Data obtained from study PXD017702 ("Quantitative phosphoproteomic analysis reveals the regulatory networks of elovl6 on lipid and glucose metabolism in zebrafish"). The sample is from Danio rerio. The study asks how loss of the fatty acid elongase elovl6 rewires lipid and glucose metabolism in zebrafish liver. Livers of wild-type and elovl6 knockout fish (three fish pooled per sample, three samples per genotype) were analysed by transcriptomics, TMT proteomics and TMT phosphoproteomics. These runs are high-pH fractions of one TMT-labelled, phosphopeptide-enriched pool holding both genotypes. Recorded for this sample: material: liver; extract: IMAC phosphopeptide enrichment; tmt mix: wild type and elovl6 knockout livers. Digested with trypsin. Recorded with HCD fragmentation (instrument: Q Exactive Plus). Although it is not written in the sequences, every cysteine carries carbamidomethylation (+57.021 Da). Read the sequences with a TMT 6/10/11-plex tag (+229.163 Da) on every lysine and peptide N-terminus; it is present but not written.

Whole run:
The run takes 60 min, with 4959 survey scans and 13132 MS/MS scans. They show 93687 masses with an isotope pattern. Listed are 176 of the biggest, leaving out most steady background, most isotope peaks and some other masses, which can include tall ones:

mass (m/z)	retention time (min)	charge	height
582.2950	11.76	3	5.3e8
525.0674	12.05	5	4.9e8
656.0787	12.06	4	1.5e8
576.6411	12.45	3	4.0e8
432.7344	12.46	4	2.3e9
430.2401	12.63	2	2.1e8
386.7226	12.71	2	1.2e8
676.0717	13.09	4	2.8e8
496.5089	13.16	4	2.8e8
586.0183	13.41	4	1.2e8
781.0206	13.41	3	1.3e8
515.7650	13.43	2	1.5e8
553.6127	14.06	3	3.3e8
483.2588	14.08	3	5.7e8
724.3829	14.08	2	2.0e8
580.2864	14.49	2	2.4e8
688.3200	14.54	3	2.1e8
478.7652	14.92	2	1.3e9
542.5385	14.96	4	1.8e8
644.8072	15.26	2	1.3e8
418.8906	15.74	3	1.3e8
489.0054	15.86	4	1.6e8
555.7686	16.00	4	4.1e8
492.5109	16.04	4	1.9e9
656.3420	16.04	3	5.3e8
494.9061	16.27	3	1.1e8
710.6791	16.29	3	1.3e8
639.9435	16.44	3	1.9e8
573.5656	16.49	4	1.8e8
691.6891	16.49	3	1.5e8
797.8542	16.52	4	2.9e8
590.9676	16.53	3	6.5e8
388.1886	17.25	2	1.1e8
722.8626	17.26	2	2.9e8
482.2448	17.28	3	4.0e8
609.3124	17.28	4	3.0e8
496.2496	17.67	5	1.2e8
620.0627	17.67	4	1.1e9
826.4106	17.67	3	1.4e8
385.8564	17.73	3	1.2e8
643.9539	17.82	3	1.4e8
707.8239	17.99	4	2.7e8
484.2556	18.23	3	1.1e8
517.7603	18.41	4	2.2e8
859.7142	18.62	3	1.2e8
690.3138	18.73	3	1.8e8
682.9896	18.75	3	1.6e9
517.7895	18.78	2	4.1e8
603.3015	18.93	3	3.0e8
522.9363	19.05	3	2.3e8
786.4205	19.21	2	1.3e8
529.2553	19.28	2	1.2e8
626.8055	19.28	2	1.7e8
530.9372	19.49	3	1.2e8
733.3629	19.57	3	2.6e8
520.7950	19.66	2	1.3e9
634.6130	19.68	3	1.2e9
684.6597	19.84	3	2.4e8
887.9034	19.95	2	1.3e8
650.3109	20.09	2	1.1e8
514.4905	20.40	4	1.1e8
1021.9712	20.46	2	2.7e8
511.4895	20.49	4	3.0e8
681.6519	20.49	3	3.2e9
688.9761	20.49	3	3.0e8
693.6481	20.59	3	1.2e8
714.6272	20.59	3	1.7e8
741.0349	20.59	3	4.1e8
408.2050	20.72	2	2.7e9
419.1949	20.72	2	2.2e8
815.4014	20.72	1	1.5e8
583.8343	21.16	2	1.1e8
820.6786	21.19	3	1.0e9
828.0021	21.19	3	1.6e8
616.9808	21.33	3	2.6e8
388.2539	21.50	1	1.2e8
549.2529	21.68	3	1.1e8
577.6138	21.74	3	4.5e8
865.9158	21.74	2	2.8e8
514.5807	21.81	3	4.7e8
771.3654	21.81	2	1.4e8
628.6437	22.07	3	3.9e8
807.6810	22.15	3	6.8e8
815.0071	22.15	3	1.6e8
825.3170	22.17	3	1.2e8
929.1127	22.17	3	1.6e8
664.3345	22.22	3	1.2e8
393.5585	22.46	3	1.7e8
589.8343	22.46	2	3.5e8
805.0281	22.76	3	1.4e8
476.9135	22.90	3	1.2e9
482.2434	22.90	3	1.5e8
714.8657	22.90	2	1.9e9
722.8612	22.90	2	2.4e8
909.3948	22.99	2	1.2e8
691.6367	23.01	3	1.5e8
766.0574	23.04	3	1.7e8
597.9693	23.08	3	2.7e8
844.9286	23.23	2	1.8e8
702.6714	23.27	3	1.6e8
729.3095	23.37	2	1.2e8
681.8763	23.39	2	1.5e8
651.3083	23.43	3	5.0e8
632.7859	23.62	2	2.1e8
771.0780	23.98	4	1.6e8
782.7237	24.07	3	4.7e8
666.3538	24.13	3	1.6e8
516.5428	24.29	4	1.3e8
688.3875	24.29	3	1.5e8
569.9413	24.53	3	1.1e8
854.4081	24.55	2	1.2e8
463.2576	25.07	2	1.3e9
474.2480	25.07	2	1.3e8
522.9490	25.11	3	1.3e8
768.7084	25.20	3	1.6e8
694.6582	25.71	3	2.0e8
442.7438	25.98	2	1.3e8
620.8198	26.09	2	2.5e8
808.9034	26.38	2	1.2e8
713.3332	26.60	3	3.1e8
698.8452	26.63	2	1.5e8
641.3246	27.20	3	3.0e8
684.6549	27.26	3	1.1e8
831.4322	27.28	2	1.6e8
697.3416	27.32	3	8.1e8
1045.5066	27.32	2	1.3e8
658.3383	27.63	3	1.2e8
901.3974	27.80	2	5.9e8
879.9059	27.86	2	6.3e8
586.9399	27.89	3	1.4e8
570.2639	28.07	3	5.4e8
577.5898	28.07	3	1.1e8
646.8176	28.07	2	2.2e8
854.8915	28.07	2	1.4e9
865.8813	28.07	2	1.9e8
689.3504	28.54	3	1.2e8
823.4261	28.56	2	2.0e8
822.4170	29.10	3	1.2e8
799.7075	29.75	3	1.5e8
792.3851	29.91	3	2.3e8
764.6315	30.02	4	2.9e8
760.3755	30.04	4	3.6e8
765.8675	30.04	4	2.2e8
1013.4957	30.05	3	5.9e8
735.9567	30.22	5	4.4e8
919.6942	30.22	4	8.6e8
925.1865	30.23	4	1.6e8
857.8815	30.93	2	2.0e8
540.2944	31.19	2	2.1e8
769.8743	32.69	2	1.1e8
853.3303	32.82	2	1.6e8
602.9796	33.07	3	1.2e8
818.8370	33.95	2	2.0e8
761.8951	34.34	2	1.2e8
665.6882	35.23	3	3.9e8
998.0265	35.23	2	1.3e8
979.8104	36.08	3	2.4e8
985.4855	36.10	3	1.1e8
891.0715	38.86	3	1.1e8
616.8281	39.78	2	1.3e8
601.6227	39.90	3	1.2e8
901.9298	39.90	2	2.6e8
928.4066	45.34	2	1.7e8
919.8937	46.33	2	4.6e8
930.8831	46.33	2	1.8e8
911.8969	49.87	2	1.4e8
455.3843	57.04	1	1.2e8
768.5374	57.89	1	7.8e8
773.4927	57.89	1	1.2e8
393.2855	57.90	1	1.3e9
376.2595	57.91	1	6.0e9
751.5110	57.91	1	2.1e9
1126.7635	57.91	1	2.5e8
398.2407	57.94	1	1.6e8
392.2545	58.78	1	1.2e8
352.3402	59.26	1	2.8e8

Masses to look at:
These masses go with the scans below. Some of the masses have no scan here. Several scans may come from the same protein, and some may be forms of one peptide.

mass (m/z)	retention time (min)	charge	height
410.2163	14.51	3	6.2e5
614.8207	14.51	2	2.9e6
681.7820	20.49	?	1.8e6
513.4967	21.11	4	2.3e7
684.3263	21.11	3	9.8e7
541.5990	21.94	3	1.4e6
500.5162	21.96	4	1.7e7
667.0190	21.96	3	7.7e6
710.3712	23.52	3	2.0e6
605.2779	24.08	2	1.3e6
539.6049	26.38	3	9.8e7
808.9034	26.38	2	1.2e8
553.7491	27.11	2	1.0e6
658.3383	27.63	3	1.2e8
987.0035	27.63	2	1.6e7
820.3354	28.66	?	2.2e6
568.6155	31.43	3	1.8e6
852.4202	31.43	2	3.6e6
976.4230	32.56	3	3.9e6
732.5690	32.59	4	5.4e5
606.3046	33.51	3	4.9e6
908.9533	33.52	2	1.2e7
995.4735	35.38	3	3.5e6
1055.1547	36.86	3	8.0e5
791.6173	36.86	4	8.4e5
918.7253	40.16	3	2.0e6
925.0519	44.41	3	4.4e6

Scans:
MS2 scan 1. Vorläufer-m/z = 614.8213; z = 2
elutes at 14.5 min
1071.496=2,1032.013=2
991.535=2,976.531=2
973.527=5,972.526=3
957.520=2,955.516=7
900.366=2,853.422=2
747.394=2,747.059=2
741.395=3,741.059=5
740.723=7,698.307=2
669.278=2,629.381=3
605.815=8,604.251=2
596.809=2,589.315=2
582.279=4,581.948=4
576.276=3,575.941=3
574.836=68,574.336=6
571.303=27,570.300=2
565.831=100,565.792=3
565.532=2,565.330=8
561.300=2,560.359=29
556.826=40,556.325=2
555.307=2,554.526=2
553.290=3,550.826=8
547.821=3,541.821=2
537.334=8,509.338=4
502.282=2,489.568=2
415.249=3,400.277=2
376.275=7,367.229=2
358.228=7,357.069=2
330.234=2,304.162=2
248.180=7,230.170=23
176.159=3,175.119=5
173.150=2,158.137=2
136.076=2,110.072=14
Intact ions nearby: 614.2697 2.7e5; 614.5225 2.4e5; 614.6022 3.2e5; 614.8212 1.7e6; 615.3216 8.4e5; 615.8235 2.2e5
Peak identities:
y1 +K 376.275
y3 +PS 560.359
b1 +Q 358.228
b2 +G 415.249
b3 +S 502.282
b4 +S(+79.97) 669.278
y4-H3PO4 629.381
b4-H3PO4 571.303
a1 330.234
parent-H3PO4++ 565.831
parent-H2O++ 605.815
cleaved tag 230.170
Plausible peptides:
1) QGSS(+79.97)PSK, 98%

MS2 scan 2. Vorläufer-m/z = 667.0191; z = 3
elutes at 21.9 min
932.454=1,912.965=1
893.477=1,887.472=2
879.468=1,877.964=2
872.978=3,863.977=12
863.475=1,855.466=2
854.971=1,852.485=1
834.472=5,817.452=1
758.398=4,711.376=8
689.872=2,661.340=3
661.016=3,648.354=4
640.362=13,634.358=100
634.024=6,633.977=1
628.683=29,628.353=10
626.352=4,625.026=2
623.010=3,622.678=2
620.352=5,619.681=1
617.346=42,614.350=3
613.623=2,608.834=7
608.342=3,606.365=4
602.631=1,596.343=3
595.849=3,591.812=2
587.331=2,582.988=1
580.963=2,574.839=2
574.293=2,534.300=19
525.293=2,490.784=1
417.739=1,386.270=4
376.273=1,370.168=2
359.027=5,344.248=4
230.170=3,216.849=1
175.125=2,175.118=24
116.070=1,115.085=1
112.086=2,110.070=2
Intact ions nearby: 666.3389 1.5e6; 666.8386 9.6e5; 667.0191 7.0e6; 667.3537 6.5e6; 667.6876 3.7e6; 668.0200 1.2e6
Peak identities:
y1 +R 175.118
y7 711.376
y9++ +LR 490.784
y10++ +S 534.300
y11++ +D 591.812
y12++ +L 648.354
b1 +R 386.270
b5 932.454
b14++ 912.965
y3-NH3 370.168
y10-H2O++ 525.293
y13-H3PO4++ 689.872
y14-H3PO4++ 758.398
b3-H3PO4 606.365
b5-H3PO4 834.472
b5-H3PO4++ 417.739
b8-H3PO4++ 595.849
b14-H3PO4++ 863.977
parent-H3PO4+++ 634.358
parent-H2O+++ 661.016
parent-NH3+++ 661.340
imm(H) 110.070
imm(R-NH3) 112.086
cleaved tag 230.170
Plausible peptides:
1) RHT(+79.97)LDSLRPVGAPDR, 99%

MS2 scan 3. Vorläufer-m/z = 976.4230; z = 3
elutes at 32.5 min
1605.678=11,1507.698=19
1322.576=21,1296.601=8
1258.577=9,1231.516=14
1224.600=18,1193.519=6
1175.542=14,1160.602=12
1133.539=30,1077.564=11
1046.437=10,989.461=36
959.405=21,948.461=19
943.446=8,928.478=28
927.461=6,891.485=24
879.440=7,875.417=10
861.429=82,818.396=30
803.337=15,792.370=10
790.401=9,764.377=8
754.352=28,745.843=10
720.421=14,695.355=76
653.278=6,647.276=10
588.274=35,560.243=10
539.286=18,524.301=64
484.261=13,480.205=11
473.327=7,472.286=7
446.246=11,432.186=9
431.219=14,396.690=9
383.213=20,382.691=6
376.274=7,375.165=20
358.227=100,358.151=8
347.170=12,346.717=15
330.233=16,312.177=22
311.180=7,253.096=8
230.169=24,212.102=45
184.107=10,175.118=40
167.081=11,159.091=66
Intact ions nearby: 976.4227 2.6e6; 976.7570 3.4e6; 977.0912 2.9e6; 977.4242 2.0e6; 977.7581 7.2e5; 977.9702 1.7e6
Peak identities:
y1 +R 175.118
y2 +H 312.177
y3 +A 383.213
y4 +T 484.261
y6 +PN 695.355
y8 +PS(+79.97) 959.405
y8++ 480.205
y9 +S 1046.437
y11 +GQ 1231.516
y14 +PNY 1605.678
y14++ 803.337
b1 +Q 358.227
b5 818.396
b6 +G 875.417
b7 +N 989.461
b8 +W 1175.542
b9 +M(+15.99) 1322.576
y7-H3PO4 764.377
y7-H3PO4++ 382.691
y8-H3PO4 861.429
y8-H3PO4++ 431.219
y9-H3PO4 948.461
y11-H3PO4 1133.539
y12-H3PO4 1296.601
y14-H3PO4 1507.698
y14-H3PO4++ 754.352
b3-H3PO4 524.301
b5-H3PO4 720.421
b7-H3PO4 891.485
b8-H3PO4 1077.564
b9-H3PO4 1224.600
b9-CH4SO 1258.577
a1 330.233
a5 790.401
internal PN-CO 184.107
internal PN 212.102
internal GNW 358.151
internal PNY 375.165
internal PNYG 432.186
internal PNYGQ 560.243
internal PNYGQS 647.276
imm(W) 159.091
cleaved tag 230.169
Plausible peptides:
1) QPS(+79.97)PVGNWM(+15.99)PNYGQSPS(+79.97)PNTAHR, 99%

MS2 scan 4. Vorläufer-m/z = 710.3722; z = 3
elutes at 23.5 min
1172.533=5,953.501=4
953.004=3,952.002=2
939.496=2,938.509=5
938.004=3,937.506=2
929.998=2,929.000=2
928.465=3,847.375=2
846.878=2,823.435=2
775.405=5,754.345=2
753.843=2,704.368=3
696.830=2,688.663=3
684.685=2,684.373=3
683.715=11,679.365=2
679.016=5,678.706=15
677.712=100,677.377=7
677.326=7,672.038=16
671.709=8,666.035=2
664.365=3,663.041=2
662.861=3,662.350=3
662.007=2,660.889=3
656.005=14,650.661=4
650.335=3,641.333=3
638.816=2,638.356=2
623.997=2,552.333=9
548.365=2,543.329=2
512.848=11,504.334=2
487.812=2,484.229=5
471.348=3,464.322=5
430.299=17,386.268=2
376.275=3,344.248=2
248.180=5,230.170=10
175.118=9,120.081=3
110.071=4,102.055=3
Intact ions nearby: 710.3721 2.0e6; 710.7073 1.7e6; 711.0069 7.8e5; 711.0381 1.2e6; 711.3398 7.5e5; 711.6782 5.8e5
Peak identities:
y1 +R 175.118
y5++ 430.299
y6++ +D 487.812
y7++ +E 552.333
y9++ +GD 638.356
b1 +R 386.268
y7-H2O++ 543.329
y13-H3PO4++ 823.435
b7-H3PO4 928.465
b9-H3PO4 1172.533
b13-H3PO4++ 929.000
parent-H3PO4+++ 677.712
parent-H2O+++ 704.368
internal LK 471.348
imm(E) 102.055
cleaved tag 230.170
Plausible peptides:
1) RTAS(+79.97)EGDEDITLKR, 45%
2) RT(+79.97)ASEGDEDITLKR, 25%
The doubt is over which residue is modified.

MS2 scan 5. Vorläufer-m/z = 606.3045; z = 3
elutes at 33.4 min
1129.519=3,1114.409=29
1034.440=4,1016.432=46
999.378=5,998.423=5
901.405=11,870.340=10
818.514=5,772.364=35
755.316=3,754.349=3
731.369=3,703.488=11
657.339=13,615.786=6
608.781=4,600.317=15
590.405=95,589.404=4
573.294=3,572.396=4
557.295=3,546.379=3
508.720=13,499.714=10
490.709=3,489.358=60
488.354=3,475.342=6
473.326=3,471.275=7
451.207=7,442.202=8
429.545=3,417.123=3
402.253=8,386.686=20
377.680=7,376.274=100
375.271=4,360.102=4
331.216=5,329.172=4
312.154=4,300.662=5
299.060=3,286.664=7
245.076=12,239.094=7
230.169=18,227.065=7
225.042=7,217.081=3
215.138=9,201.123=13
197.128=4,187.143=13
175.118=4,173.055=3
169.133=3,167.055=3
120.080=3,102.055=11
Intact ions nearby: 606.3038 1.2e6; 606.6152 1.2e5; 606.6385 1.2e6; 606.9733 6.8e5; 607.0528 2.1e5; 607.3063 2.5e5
Peak identities:
y1 +K 376.274
y2 +L 489.358
y3 +T 590.405
y4 +I 703.488
y5 +D 818.514
b1 +T 331.216
b2 +A 402.253
b5 +S(+79.97)EG 755.316
b6 +D 870.340
b7 +E 999.378
b8 +D 1114.409
y3-H2O 572.396
b3-H3PO4 471.275
b4-H3PO4 600.317
b5-H3PO4 657.339
b6-H3PO4 772.364
b7-H3PO4 901.405
b8-H3PO4 1016.432
b9-H3PO4 1129.519
internal GD 173.055
internal IT-CO 187.143
internal IT-H2O 197.128
internal IT 215.138
internal DE-CO 217.081
internal DE-H2O 227.065
internal DE 245.076
internal DED 360.102
internal GDED 417.123
imm(E) 102.055
cleaved tag 230.169
Plausible peptides:
1) TAS(+79.97)EGDEDITLK, 99%

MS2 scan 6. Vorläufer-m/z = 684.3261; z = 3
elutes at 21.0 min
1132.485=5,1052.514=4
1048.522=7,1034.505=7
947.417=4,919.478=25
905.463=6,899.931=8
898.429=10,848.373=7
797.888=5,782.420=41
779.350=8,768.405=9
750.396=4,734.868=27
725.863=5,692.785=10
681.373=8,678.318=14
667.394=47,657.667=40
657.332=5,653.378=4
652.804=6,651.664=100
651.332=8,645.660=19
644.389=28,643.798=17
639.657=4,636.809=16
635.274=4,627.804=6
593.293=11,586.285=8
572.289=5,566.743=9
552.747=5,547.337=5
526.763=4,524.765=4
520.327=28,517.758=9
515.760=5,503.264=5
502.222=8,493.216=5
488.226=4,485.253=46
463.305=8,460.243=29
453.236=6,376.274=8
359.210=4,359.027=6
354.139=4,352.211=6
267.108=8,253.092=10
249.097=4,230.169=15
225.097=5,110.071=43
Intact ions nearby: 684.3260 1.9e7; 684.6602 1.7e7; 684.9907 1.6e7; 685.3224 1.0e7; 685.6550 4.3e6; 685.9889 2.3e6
Peak identities:
y1 +K 376.274
y2 +S 463.305
y3 +G 520.327
y4 +F 667.394
y5 +D 782.420
y6 +H 919.478
y6++ 460.243
y7 +E 1048.522
y7++ 524.765
y8++ +H 593.293
y9++ +S 636.809
y11++ +PV 734.868
b1 +E 359.210
b5 779.350
b7++ +SH 502.222
b8 +E 1132.485
b8++ 566.743
b9++ +H 635.274
b10++ +D 692.785
y7-H2O++ 515.760
y9-H2O++ 627.804
y11-H2O++ 725.863
y13-H3PO4++ 797.888
b3-H3PO4 485.253
b5-H3PO4 681.373
b6-H3PO4 768.405
b6-H2O 848.373
b7-H3PO4 905.463
b7-H3PO4++ 453.236
b7-H2O++ 493.216
b8-H3PO4 1034.505
b8-H3PO4++ 517.758
b9-H3PO4++ 586.285
b10-H3PO4++ 643.798
parent-H3PO4+++ 651.664
parent-H2O+++ 678.318
internal SH 225.097
internal HE-H2O 249.097
internal HD 253.092
internal HE 267.108
internal SHE 354.139
imm(H) 110.071
cleaved tag 230.169
Plausible peptides:
1) EGS(+79.97)PVSHEHDFGSK, 99%

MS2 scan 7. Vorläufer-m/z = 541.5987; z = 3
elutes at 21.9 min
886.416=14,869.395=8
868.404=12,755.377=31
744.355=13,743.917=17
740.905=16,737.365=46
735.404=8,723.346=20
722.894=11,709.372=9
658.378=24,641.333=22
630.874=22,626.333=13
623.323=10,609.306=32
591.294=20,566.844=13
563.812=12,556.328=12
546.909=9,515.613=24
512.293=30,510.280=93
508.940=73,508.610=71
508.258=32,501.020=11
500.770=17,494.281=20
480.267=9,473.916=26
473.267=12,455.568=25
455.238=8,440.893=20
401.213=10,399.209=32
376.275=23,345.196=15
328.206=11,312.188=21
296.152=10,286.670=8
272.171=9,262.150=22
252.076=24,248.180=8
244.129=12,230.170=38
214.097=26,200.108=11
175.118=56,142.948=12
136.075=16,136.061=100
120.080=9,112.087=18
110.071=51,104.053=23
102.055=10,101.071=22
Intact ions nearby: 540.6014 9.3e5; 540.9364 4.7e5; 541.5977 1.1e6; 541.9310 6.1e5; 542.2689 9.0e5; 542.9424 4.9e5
Peak identities:
y1 +R 175.118
y2 +S 262.150
y3 +H 399.209
y3++ 200.108
y4 +L 512.293
y5 +E 641.333
y6 +N 755.377
y7 +M 886.416
b1 +D 345.196
b2 +Y 508.258
b3 +T 609.306
b4 +Q 737.365
b5 +M 868.404
y4-H2O 494.281
y5-H2O 623.323
y7-NH3 869.395
b3-H2O 591.294
a2 480.267
a4 709.372
imm(Q) 101.071
imm(E) 102.055
imm(M) 104.053
imm(H) 110.071
imm(R-NH3) 112.087
imm(Y) 136.075
cleaved tag 230.170
Plausible peptides:
1) DYTQMNELHSR, 99%

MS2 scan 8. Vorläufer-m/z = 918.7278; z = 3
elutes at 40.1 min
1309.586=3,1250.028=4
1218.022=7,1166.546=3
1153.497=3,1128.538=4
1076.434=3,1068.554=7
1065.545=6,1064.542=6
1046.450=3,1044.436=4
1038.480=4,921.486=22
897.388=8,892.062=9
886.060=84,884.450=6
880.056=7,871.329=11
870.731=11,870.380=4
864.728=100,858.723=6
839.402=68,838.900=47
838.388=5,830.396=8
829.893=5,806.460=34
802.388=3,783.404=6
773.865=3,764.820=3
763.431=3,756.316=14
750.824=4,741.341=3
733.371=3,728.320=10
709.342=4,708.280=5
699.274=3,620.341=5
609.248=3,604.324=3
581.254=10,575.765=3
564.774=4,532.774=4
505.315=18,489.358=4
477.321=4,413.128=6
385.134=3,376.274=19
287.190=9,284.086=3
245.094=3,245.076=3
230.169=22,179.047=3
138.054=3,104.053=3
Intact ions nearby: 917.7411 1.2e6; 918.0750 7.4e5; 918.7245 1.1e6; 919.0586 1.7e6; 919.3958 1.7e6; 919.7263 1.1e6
Peak identities:
y1 +K 376.274
y2 +L 489.358
y4 +NC 763.431
y6 +CD 1038.480
y7 +Q 1166.546
parent-H3PO4+++ 886.060
imm(M) 104.053
cleaved tag 230.169
Plausible peptides:
1) DDSS(+79.97)DLDEGTMLQCDNCLK, 25%
2) DDS(+79.97)SDLDEGTMLQCDNCLK, 10%
3) DDSSDLDEGT(+79.97)MLQCDNCLK, 5%
The doubt is over which residue is modified.

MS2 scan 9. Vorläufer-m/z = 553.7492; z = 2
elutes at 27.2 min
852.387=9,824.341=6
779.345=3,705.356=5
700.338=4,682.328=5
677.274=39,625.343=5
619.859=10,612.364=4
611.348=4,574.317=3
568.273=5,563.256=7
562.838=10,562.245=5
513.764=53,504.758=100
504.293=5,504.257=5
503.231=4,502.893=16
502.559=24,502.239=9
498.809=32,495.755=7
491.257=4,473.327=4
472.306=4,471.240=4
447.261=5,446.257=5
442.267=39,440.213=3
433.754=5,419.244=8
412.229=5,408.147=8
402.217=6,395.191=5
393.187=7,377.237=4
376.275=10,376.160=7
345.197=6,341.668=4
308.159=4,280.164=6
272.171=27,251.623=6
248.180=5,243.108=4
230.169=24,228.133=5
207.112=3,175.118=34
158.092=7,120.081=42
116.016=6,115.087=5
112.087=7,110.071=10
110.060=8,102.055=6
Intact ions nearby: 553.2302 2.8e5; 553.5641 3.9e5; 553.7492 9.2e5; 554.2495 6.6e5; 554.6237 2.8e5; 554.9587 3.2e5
Peak identities:
y1 +R 175.118
y5 563.256
b1 +F 377.237
y1-NH3 158.092
b2-H3PO4 446.257
b4-H3PO4 574.317
b5-H3PO4 705.356
parent-H3PO4++ 504.758
imm(E) 102.055
imm(R-NH3) 112.087
imm(F) 120.081
cleaved tag 230.169
Plausible peptides:
1) FS(+79.97)AGMER, 99%

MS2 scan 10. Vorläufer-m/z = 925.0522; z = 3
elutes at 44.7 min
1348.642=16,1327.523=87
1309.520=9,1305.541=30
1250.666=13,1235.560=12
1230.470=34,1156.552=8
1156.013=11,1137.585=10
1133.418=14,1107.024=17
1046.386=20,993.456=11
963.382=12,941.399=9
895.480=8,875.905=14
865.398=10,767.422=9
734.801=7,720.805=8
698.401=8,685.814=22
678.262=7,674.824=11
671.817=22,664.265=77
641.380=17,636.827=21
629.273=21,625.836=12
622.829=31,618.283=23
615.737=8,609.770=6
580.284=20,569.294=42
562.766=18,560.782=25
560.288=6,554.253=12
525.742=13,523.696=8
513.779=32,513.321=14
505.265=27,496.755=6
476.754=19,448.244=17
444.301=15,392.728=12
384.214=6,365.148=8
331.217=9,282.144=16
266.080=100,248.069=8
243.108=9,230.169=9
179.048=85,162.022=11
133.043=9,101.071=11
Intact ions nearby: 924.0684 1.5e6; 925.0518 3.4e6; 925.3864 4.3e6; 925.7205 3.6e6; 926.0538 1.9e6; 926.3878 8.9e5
Peak identities: nothing assigned
Plausible peptides: no reliable match

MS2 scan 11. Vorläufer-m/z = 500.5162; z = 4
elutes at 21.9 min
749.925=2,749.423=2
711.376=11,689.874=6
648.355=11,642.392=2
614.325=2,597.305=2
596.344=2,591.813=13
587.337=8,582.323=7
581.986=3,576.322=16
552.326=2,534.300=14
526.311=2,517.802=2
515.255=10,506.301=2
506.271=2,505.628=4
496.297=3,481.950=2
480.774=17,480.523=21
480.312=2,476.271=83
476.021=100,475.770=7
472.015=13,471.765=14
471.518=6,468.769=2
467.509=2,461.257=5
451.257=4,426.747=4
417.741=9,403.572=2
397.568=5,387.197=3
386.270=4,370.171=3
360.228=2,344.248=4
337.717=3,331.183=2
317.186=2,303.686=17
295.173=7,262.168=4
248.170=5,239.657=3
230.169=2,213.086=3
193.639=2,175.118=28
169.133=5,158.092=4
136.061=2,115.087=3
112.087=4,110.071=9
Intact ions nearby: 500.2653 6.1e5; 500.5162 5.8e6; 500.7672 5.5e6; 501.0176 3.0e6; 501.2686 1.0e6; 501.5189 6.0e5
Same neutral mass as scan 2, in a different charge state and at about the same time. The peaks in common include scan 2's b1, y1, y7, y10++, y11++ and y12++.
Peak identities:
y1 +R 175.118
y3 +PD 387.197
y5 +GA 515.255
y6 +V 614.325
y7 +P 711.376
y10++ +SLR 534.300
y11++ +D 591.813
y12++ +L 648.355
b1 +R 386.270
b1++ 193.639
b2++ +H 262.168
y1-NH3 158.092
y3-NH3 370.171
y13-H3PO4++ 689.874
b2-NH3 506.301
b3-H3PO4++ 303.686
b4-H3PO4++ 360.228
b5-H3PO4++ 417.741
b6-H3PO4++ 461.257
b7-H3PO4++ 517.802
parent-H3PO4++++ 476.021
internal PD 213.086
imm(H) 110.071
imm(R-NH3) 112.087
cleaved tag 230.169
parent-H3PO4++++ 13C 476.271
Plausible peptides:
1) RHT(+79.97)LDSLRPVGAPDR, 99%

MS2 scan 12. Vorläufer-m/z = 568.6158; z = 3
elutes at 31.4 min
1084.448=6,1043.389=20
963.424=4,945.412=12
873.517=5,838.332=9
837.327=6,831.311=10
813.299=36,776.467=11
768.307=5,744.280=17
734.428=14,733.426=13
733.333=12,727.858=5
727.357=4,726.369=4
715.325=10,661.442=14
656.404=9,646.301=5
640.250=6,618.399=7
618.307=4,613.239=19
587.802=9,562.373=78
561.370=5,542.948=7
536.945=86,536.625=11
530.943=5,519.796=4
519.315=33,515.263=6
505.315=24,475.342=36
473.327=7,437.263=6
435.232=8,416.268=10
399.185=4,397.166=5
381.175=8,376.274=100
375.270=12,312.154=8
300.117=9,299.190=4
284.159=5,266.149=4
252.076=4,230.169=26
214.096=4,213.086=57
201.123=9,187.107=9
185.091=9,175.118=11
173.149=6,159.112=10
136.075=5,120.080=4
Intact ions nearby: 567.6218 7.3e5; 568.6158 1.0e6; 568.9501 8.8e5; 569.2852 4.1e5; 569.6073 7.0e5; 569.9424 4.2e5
Peak identities:
y1 +K 376.274
y2 +V 475.342
y3 +S 562.373
y4 +V 661.442
y5 +D 776.467
y6 +P 873.517
y6++ 437.263
b1 +S(+79.97) 397.166
b3 +SE 613.239
b4 +M 744.280
b5 +S 831.311
b7 +PD 1043.389
b3-H3PO4 515.263
b4-H3PO4 646.301
b5-H3PO4 733.333
b5-H2O 813.299
b7-H3PO4 945.412
internal VS-CO 159.112
internal SP 185.091
internal VS 187.107
internal PD 213.086
internal SPD 300.117
internal PDV 312.154
internal SPDV 399.185
cleaved tag 230.169
Plausible peptides:
1) S(+79.97)SEMSPDVSVK, 95%
2) SS(+79.97)EMSPDVSVK, 5%
The doubt is over which residue is modified.

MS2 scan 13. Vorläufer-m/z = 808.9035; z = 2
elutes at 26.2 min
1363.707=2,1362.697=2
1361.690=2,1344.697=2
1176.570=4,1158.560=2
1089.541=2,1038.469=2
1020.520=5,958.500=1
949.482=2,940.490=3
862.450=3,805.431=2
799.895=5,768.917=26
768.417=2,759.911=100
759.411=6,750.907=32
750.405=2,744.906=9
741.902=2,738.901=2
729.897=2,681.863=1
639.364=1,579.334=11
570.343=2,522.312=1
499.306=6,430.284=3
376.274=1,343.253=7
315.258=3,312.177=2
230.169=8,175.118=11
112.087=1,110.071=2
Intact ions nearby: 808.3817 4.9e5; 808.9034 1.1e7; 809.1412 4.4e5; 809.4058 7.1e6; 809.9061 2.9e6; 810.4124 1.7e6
Peak identities:
y1 +R 175.118
y2 +H 312.177
y4 +PL 522.312
y5 +G 579.334
y7 +PE 805.431
y8 +G 862.450
y9 +S 949.482
y10 +A 1020.520
b1 +L 343.253
b2 +S 430.284
b8 1038.469
y11-H3PO4 1089.541
y12-H3PO4 1176.570
b3-H3PO4 499.306
b4-H3PO4 570.343
b8-H3PO4 940.490
b12-H3PO4 1344.697
a1 315.258
parent-H3PO4++ 759.911
parent-H2O++ 799.895
imm(H) 110.071
imm(R-NH3) 112.087
cleaved tag 230.169
Plausible peptides:
1) LSS(+79.97)ASGPEGPLHR, 98%

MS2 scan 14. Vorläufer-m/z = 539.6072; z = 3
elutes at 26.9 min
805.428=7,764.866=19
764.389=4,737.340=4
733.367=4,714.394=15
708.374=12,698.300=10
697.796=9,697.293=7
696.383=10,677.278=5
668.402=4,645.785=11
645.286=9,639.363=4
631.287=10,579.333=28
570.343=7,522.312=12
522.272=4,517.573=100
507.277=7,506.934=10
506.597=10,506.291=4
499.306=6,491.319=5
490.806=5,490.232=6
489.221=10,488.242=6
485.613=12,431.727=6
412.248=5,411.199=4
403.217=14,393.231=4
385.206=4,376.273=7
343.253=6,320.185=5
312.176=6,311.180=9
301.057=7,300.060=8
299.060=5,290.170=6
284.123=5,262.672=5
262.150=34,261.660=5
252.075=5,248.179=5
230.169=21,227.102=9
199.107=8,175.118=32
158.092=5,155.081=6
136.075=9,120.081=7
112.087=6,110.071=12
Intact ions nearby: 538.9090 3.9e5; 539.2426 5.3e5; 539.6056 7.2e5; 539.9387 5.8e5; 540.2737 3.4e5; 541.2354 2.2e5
The same neutral mass as scan 13, at another charge. Recurring here: scan 13's b1, y1, y2, y4, y5 and y7.
Peak identities:
y1 +R 175.118
y2 +H 312.176
y4 +PL 522.312
y4++ 261.660
y5 +G 579.333
y5++ 290.170
y6 +E 708.374
y7 +P 805.428
y7++ 403.217
y8++ +G 431.727
b1 +L 343.253
y1-NH3 158.092
b3-H3PO4 499.306
b4-H3PO4 570.343
b5-H2O 737.340
b6-H3PO4 714.394
internal GPE 284.123
imm(H) 110.071
imm(R-NH3) 112.087
cleaved tag 230.169
Plausible peptides:
1) LSS(+79.97)ASGPEGPLHR, 50%
2) LS(+79.97)SASGPEGPLHR, 45%
The doubt is over which residue is modified.

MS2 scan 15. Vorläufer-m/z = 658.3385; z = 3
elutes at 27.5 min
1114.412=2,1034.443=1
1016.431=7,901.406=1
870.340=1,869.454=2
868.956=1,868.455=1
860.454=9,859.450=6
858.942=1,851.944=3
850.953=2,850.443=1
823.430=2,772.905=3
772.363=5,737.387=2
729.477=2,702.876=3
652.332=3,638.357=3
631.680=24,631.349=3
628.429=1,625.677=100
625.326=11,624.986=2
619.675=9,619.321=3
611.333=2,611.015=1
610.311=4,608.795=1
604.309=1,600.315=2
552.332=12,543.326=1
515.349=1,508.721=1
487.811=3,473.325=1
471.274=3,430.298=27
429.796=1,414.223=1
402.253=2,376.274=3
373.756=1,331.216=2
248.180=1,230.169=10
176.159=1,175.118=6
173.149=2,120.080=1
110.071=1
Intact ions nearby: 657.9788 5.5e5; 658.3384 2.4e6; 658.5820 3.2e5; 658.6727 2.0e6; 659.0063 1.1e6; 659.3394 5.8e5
Compared with scan 5, the neutral mass is about 156.10 Da heavier. The peaks in common include scan 5's b1, b2, b6 and b8.
Peak identities:
y1 +R 175.118
y4++ +TLK 373.756
y5++ +I 430.298
y6++ +D 487.811
y7++ +E 552.332
y9++ +GD 638.357
y10++ +E 702.876
b1 +T 331.216
b2 +A 402.253
b6 870.340
b8 +ED 1114.412
y2-NH3 515.349
y3-NH3 628.429
y4-NH3 729.477
y7-H2O++ 543.326
y11-H3PO4++ 737.387
y12-H3PO4++ 772.905
b3-H3PO4 471.274
b4-H3PO4 600.315
b6-H3PO4 772.363
b7-H3PO4 901.406
b8-H3PO4 1016.431
b12-H3PO4++ 850.953
parent-H3PO4+++ 625.677
parent-H2O+++ 652.332
cleaved tag 230.169
Plausible peptides:
1) TAS(+79.97)EGDEDITLKR, 99%

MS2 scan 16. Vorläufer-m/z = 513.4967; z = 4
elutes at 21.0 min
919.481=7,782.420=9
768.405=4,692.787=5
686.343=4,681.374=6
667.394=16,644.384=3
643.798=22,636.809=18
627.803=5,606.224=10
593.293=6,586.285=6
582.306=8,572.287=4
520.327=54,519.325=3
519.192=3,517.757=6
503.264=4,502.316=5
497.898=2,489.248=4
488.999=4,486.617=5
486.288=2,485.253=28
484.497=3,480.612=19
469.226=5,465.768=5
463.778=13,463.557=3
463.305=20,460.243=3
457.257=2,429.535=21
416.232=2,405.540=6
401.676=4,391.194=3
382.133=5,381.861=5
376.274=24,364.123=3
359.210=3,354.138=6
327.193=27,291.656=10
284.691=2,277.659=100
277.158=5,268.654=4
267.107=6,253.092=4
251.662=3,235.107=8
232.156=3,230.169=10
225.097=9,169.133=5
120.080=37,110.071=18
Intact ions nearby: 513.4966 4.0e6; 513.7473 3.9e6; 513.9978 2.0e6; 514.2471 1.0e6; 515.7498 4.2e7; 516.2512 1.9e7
Same neutral mass as scan 6, at another charge and at about the same time. Recurring here: scan 6's y2, y3, y4, y5, y6, y6++, y8++ and y9++.
Peak identities:
y1 +K 376.274
y2 +S 463.305
y2++ 232.156
y3 +G 520.327
y4 +F 667.394
y5 +D 782.420
y6 +H 919.481
y6++ 460.243
y8++ +HE 593.293
y9++ +S 636.809
y10++ +V 686.343
b1 +E 359.210
b2 +G 416.232
b10++ 692.787
y3-H2O 502.316
y3-H2O++ 251.662
y9-H2O++ 627.803
b3-H3PO4 485.253
b4-H3PO4 582.306
b5-H3PO4 681.374
b6-H3PO4 768.405
b8-H3PO4++ 517.757
b9-H3PO4++ 586.285
b10-H3PO4++ 643.798
parent-H3PO4++++ 488.999
internal SH 225.097
internal HD 253.092
internal HE 267.107
internal SHE 354.138
internal S(+79.97)PV 364.123
internal EHD 382.133
internal HEHD 519.192
imm(H) 110.071
imm(F) 120.080
cleaved tag 230.169
parent-H3PO4++++ 13C 489.248
Plausible peptides:
1) EGS(+79.97)PVSHEHDFGSK, 98%

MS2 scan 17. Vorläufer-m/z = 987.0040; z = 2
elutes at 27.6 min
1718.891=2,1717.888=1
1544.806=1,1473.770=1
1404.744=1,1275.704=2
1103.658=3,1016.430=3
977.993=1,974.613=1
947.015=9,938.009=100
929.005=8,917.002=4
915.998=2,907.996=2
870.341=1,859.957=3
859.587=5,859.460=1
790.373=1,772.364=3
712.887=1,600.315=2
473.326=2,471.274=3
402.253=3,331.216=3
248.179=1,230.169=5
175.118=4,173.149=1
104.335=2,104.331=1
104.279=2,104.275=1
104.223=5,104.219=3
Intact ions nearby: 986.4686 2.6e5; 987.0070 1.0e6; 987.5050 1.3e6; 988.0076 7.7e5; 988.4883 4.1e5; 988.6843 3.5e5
Same neutral mass as scan 15, at another charge and at about the same time. The peaks in common include scan 15's b1, b2, b6 and y1.
Peak identities:
y1 +R 175.118
y5 859.587
y6 +D 974.613
y7 +E 1103.658
y9 +GD 1275.704
y10 +E 1404.744
b1 +T 331.216
b2 +A 402.253
b6 870.341
y11-H3PO4 1473.770
y12-H3PO4 1544.806
b3-H3PO4 471.274
b4-H3PO4 600.315
b6-H3PO4 772.364
b8-H3PO4 1016.430
parent-H3PO4++ 938.009
parent-H2O++ 977.993
cleaved tag 230.169
Plausible peptides:
1) TAS(+79.97)EGDEDITLKR, 99%

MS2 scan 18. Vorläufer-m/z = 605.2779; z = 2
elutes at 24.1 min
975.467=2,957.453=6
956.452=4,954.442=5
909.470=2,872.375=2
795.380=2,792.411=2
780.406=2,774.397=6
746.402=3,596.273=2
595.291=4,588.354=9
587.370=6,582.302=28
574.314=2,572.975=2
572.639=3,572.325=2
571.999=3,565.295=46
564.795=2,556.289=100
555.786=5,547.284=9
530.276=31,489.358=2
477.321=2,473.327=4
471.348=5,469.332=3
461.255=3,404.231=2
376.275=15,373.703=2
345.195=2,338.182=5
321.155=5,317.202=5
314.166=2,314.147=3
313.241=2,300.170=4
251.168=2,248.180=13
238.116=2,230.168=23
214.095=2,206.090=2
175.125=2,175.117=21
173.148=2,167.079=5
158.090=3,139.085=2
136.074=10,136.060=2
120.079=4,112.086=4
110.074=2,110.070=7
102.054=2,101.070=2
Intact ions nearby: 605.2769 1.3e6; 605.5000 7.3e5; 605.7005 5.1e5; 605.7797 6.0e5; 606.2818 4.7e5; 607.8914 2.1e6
Peak identities:
y1 +R 175.117
y2 +Y 338.182
y4 +PF 582.302
b1 +S 317.202
b2 +S 404.231
b3 +G 461.255
b6 +S(+79.97)PF 872.375
y1-NH3 158.090
y2-NH3 321.155
y7-H3PO4 795.380
b4-H3PO4 530.276
b6-H3PO4 774.397
parent-H3PO4++ 556.289
parent-H2O++ 596.273
imm(R-NH3) 112.086
imm(F) 120.079
imm(Y) 136.074
cleaved tag 230.168
Plausible peptides:
1) SSGS(+79.97)PFYR, 85%

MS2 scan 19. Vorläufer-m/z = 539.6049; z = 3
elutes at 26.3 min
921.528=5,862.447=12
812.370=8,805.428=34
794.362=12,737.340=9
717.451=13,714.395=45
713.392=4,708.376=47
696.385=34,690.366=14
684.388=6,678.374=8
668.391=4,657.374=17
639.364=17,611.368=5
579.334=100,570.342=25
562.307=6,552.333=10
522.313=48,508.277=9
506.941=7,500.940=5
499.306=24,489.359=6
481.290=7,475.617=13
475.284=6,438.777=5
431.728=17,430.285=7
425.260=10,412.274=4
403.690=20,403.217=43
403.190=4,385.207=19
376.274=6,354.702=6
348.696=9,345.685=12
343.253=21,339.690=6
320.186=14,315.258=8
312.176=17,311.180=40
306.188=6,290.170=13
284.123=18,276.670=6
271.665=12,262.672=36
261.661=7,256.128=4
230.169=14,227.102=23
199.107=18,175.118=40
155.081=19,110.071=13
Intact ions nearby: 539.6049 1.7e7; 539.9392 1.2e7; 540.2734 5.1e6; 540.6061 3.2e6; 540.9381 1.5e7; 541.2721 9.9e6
Same neutral mass as scan 13, in a different charge state and at about the same time. Recurring here: scan 13's b1, b2, y1, y2, y4, y5, y7 and y8.
Peak identities:
y1 +R 175.118
y2 +H 312.176
y3 +L 425.260
y4 +P 522.313
y4++ 261.661
y5 +G 579.334
y5++ 290.170
y6 +E 708.376
y7 +P 805.428
y7++ 403.217
y8 +G 862.447
y8++ 431.728
b1 +L 343.253
b2 +S 430.285
b6 812.370
y5-NH3 562.307
y6-H2O 690.366
y6-H2O++ 345.685
b2-H2O 412.274
b3-H3PO4 499.306
b4-H3PO4 570.342
b5-H3PO4 657.374
b5-H2O 737.340
b6-H3PO4 714.395
b6-H2O 794.362
a1 315.258
parent-H3PO4+++ 506.941
internal GP 155.081
internal PE-CO 199.107
internal PE 227.102
internal GPE 284.123
imm(H) 110.071
cleaved tag 230.169
Plausible peptides:
1) LSS(+79.97)ASGPEGPLHR, 90%
2) LS(+79.97)SASGPEGPLHR, 5%
The doubt is over which residue is modified.

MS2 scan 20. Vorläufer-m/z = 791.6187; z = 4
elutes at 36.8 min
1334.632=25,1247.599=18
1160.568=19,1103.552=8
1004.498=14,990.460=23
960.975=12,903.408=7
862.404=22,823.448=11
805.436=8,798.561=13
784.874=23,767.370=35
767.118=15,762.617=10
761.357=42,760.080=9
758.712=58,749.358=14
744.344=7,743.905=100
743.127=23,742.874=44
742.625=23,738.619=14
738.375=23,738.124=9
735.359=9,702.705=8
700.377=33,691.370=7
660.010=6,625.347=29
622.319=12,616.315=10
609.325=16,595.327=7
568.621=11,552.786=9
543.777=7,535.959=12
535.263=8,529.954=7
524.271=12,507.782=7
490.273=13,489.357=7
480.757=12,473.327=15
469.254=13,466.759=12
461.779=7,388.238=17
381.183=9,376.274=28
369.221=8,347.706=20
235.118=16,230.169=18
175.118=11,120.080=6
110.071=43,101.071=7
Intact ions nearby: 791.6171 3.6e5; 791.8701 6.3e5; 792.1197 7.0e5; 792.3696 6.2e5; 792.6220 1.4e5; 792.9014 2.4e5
Peak identities:
y1 +R 175.118
y4 +CLS 535.263
y6 +PE 761.357
y6++ 381.183
y7 +T 862.404
y8 +Q 990.460
y9 +L 1103.552
y10 +G 1160.568
y11 +S 1247.599
y12 +S 1334.632
y14++ +PH 784.874
b2 +SA 388.238
y18-H3PO4++ 960.975
y19-H3PO4++ 1004.498
b5-H3PO4 625.347
b7-H3PO4 823.448
b7-H2O 903.408
b8-H3PO4++ 480.757
b9-H3PO4++ 524.271
b10-H3PO4++ 552.786
b11-H3PO4++ 609.325
b13-H3PO4++ 749.358
parent-H3PO4++++ 767.118
imm(Q) 101.071
imm(H) 110.071
cleaved tag 230.169
parent-H3PO4++++ 13C 767.370
Plausible peptides:
1) SAPAS(+79.97)PTHSGLLS(+79.97)PHSSGLQTPECLSR, 98%

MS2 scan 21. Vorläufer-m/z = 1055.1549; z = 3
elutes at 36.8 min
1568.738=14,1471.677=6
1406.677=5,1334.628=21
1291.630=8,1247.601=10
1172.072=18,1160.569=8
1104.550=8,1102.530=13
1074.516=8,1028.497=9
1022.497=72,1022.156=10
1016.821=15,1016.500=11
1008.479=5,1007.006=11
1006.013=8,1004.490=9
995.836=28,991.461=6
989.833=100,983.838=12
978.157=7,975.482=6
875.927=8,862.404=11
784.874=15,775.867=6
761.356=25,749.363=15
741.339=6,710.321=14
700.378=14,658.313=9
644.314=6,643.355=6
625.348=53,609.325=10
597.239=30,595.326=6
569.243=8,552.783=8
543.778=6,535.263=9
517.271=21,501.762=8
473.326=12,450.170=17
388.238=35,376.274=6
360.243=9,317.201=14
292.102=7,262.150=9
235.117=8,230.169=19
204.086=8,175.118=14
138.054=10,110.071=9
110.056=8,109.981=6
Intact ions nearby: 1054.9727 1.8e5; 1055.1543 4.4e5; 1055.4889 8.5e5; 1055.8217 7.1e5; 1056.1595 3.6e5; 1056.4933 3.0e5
The same neutral mass as scan 20, at another charge and at about the same time. The peaks in common include that scan's y1, y4, y6, y7, y10, y11, y12 and y14++.
Peak identities:
y1 +R 175.118
y2 +S 262.150
y4 +CL 535.263
y6 +PE 761.356
y7 +T 862.404
y10 +GLQ 1160.569
y11 +S 1247.601
y12 +S 1334.628
y13 +H 1471.677
y14 +P 1568.738
y14++ 784.874
b1 +S 317.201
b2 +A 388.238
b11++ 658.313
y14-H2O++ 775.867
y16-H3PO4++ 875.927
y19-H3PO4++ 1004.490
y22-H3PO4++ 1172.072
b5-H3PO4 625.348
b10-H3PO4 1104.550
b10-H3PO4++ 552.783
b11-H3PO4++ 609.325
b13-H3PO4++ 749.363
b20-H3PO4++ 1102.530
a2 360.243
parent-H3PO4+++ 1022.497
internal PH 235.117
imm(H) 110.071
cleaved tag 230.169
Plausible peptides:
1) SAPAS(+79.97)PTHSGLLS(+79.97)PHSSGLQTPECLSR, 85%
2) SAPASPT(+79.97)HSGLLS(+79.97)PHSSGLQTPECLSR, 10%
The doubt is over which residue is modified.

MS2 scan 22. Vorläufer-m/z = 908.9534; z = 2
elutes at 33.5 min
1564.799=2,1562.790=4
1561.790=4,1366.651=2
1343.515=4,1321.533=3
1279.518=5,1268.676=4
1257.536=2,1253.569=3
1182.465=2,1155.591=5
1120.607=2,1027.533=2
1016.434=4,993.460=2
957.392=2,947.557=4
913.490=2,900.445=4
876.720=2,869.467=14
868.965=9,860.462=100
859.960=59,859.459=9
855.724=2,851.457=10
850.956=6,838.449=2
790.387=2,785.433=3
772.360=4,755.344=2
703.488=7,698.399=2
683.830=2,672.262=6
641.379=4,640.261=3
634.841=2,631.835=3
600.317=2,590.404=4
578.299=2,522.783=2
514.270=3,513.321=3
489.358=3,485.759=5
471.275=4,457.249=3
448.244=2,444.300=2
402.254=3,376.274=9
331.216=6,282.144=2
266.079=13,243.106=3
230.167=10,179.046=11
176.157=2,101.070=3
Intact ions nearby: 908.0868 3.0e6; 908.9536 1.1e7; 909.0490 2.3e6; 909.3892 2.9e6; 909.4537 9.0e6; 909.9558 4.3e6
Same neutral mass as scan 5, at another charge and at about the same time. The peaks in common include scan 5's b1, b2, y1, y2, y3 and y4.
Peak identities:
y1 +K 376.274
y2 +L 489.358
y3 +T 590.404
y4 +I 703.488
y6 +ED 947.557
b1 +T 331.216
b2 +A 402.254
b3-H3PO4 471.275
b4-H3PO4 600.317
b6-H3PO4 772.360
b8-H3PO4 1016.434
parent-H3PO4++ 859.960
cleaved tag 230.167
parent-H3PO4++ 13C 860.462
Plausible peptides:
1) TAS(+79.97)EGDEDITLK, 99%

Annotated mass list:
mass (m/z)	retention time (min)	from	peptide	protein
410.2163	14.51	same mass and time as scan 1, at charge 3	QGSS(+79.97)PSK	zc3hc1
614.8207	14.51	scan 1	QGSS(+79.97)PSK	zc3hc1
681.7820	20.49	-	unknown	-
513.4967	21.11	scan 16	EGS(+79.97)PVSHEHDFGSK	foxk1
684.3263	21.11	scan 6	EGS(+79.97)PVSHEHDFGSK	foxk1
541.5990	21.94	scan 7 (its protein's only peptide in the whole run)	DYTQMNELHSR	gpx1a (rests on one peptide)
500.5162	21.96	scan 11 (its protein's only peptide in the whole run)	RHT(+79.97)LDSLRPVGAPDR	arhgap4b (rests on one peptide)
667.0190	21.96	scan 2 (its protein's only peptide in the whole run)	RHT(+79.97)LDSLRPVGAPDR	arhgap4b (rests on one peptide)
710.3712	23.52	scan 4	RTAS(+79.97)EGDEDITLKR (only a guess)	kdm3b, if the peptide is right
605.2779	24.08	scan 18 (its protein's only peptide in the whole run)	SSGS(+79.97)PFYR	jph1a (rests on one peptide)
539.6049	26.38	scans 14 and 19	LSS(+79.97)ASGPEGPLHR (site uncertain)	zc3hc1
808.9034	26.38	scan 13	LSS(+79.97)ASGPEGPLHR	zc3hc1
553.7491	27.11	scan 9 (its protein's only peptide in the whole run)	FS(+79.97)AGMER	ptk2ab (rests on one peptide)
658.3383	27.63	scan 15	TAS(+79.97)EGDEDITLKR	kdm3b
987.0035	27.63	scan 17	TAS(+79.97)EGDEDITLKR	kdm3b
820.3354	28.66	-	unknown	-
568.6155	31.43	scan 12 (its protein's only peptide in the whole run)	S(+79.97)SEMSPDVSVK (site uncertain)	vtg6 (rests on one peptide)
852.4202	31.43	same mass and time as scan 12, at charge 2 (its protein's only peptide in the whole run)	S(+79.97)SEMSPDVSVK (site uncertain)	vtg6 (rests on one peptide)
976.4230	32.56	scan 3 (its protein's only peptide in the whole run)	QPS(+79.97)PVGNWM(+15.99)PNYGQSPS(+79.97)PNTAHR	pkp3b (rests on one peptide)
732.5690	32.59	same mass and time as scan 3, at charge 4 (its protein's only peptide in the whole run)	QPS(+79.97)PVGNWM(+15.99)PNYGQSPS(+79.97)PNTAHR	pkp3b (rests on one peptide)
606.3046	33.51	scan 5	TAS(+79.97)EGDEDITLK	kdm3b
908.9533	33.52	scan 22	TAS(+79.97)EGDEDITLK	kdm3b
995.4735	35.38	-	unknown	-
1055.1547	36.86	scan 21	SAPAS(+79.97)PTHSGLLS(+79.97)PHSSGLQTPECLSR (site uncertain)	foxk1
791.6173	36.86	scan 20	SAPAS(+79.97)PTHSGLLS(+79.97)PHSSGLQTPECLSR	foxk1
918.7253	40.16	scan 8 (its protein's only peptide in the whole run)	DDSS(+79.97)DLDEGTMLQCDNCLK (only a guess)	xaf1, if the peptide is right (rests on one peptide)
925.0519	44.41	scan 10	unknown	-

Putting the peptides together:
- Scans 1, 13, 14 and 19: 2 peptides of Zinc finger, C3HC-type containing 1 (zc3hc1, Q08BA2). These scans cover residues 221-227 and 392-404 of its 492 residues.
- Scans 5, 15, 17 and 22: 2 peptides of Lysine-specific demethylase (kdm3b, A0A8M2BKX2). These scans cover residues 274-286 of its 1824 residues. Scan 4 may belong here too.
- Scans 6, 16, 20 and 21: 2 peptides of Forkhead box K1 (foxk1, Q7SYM1). These scans cover residues 369-409 of its 639 residues.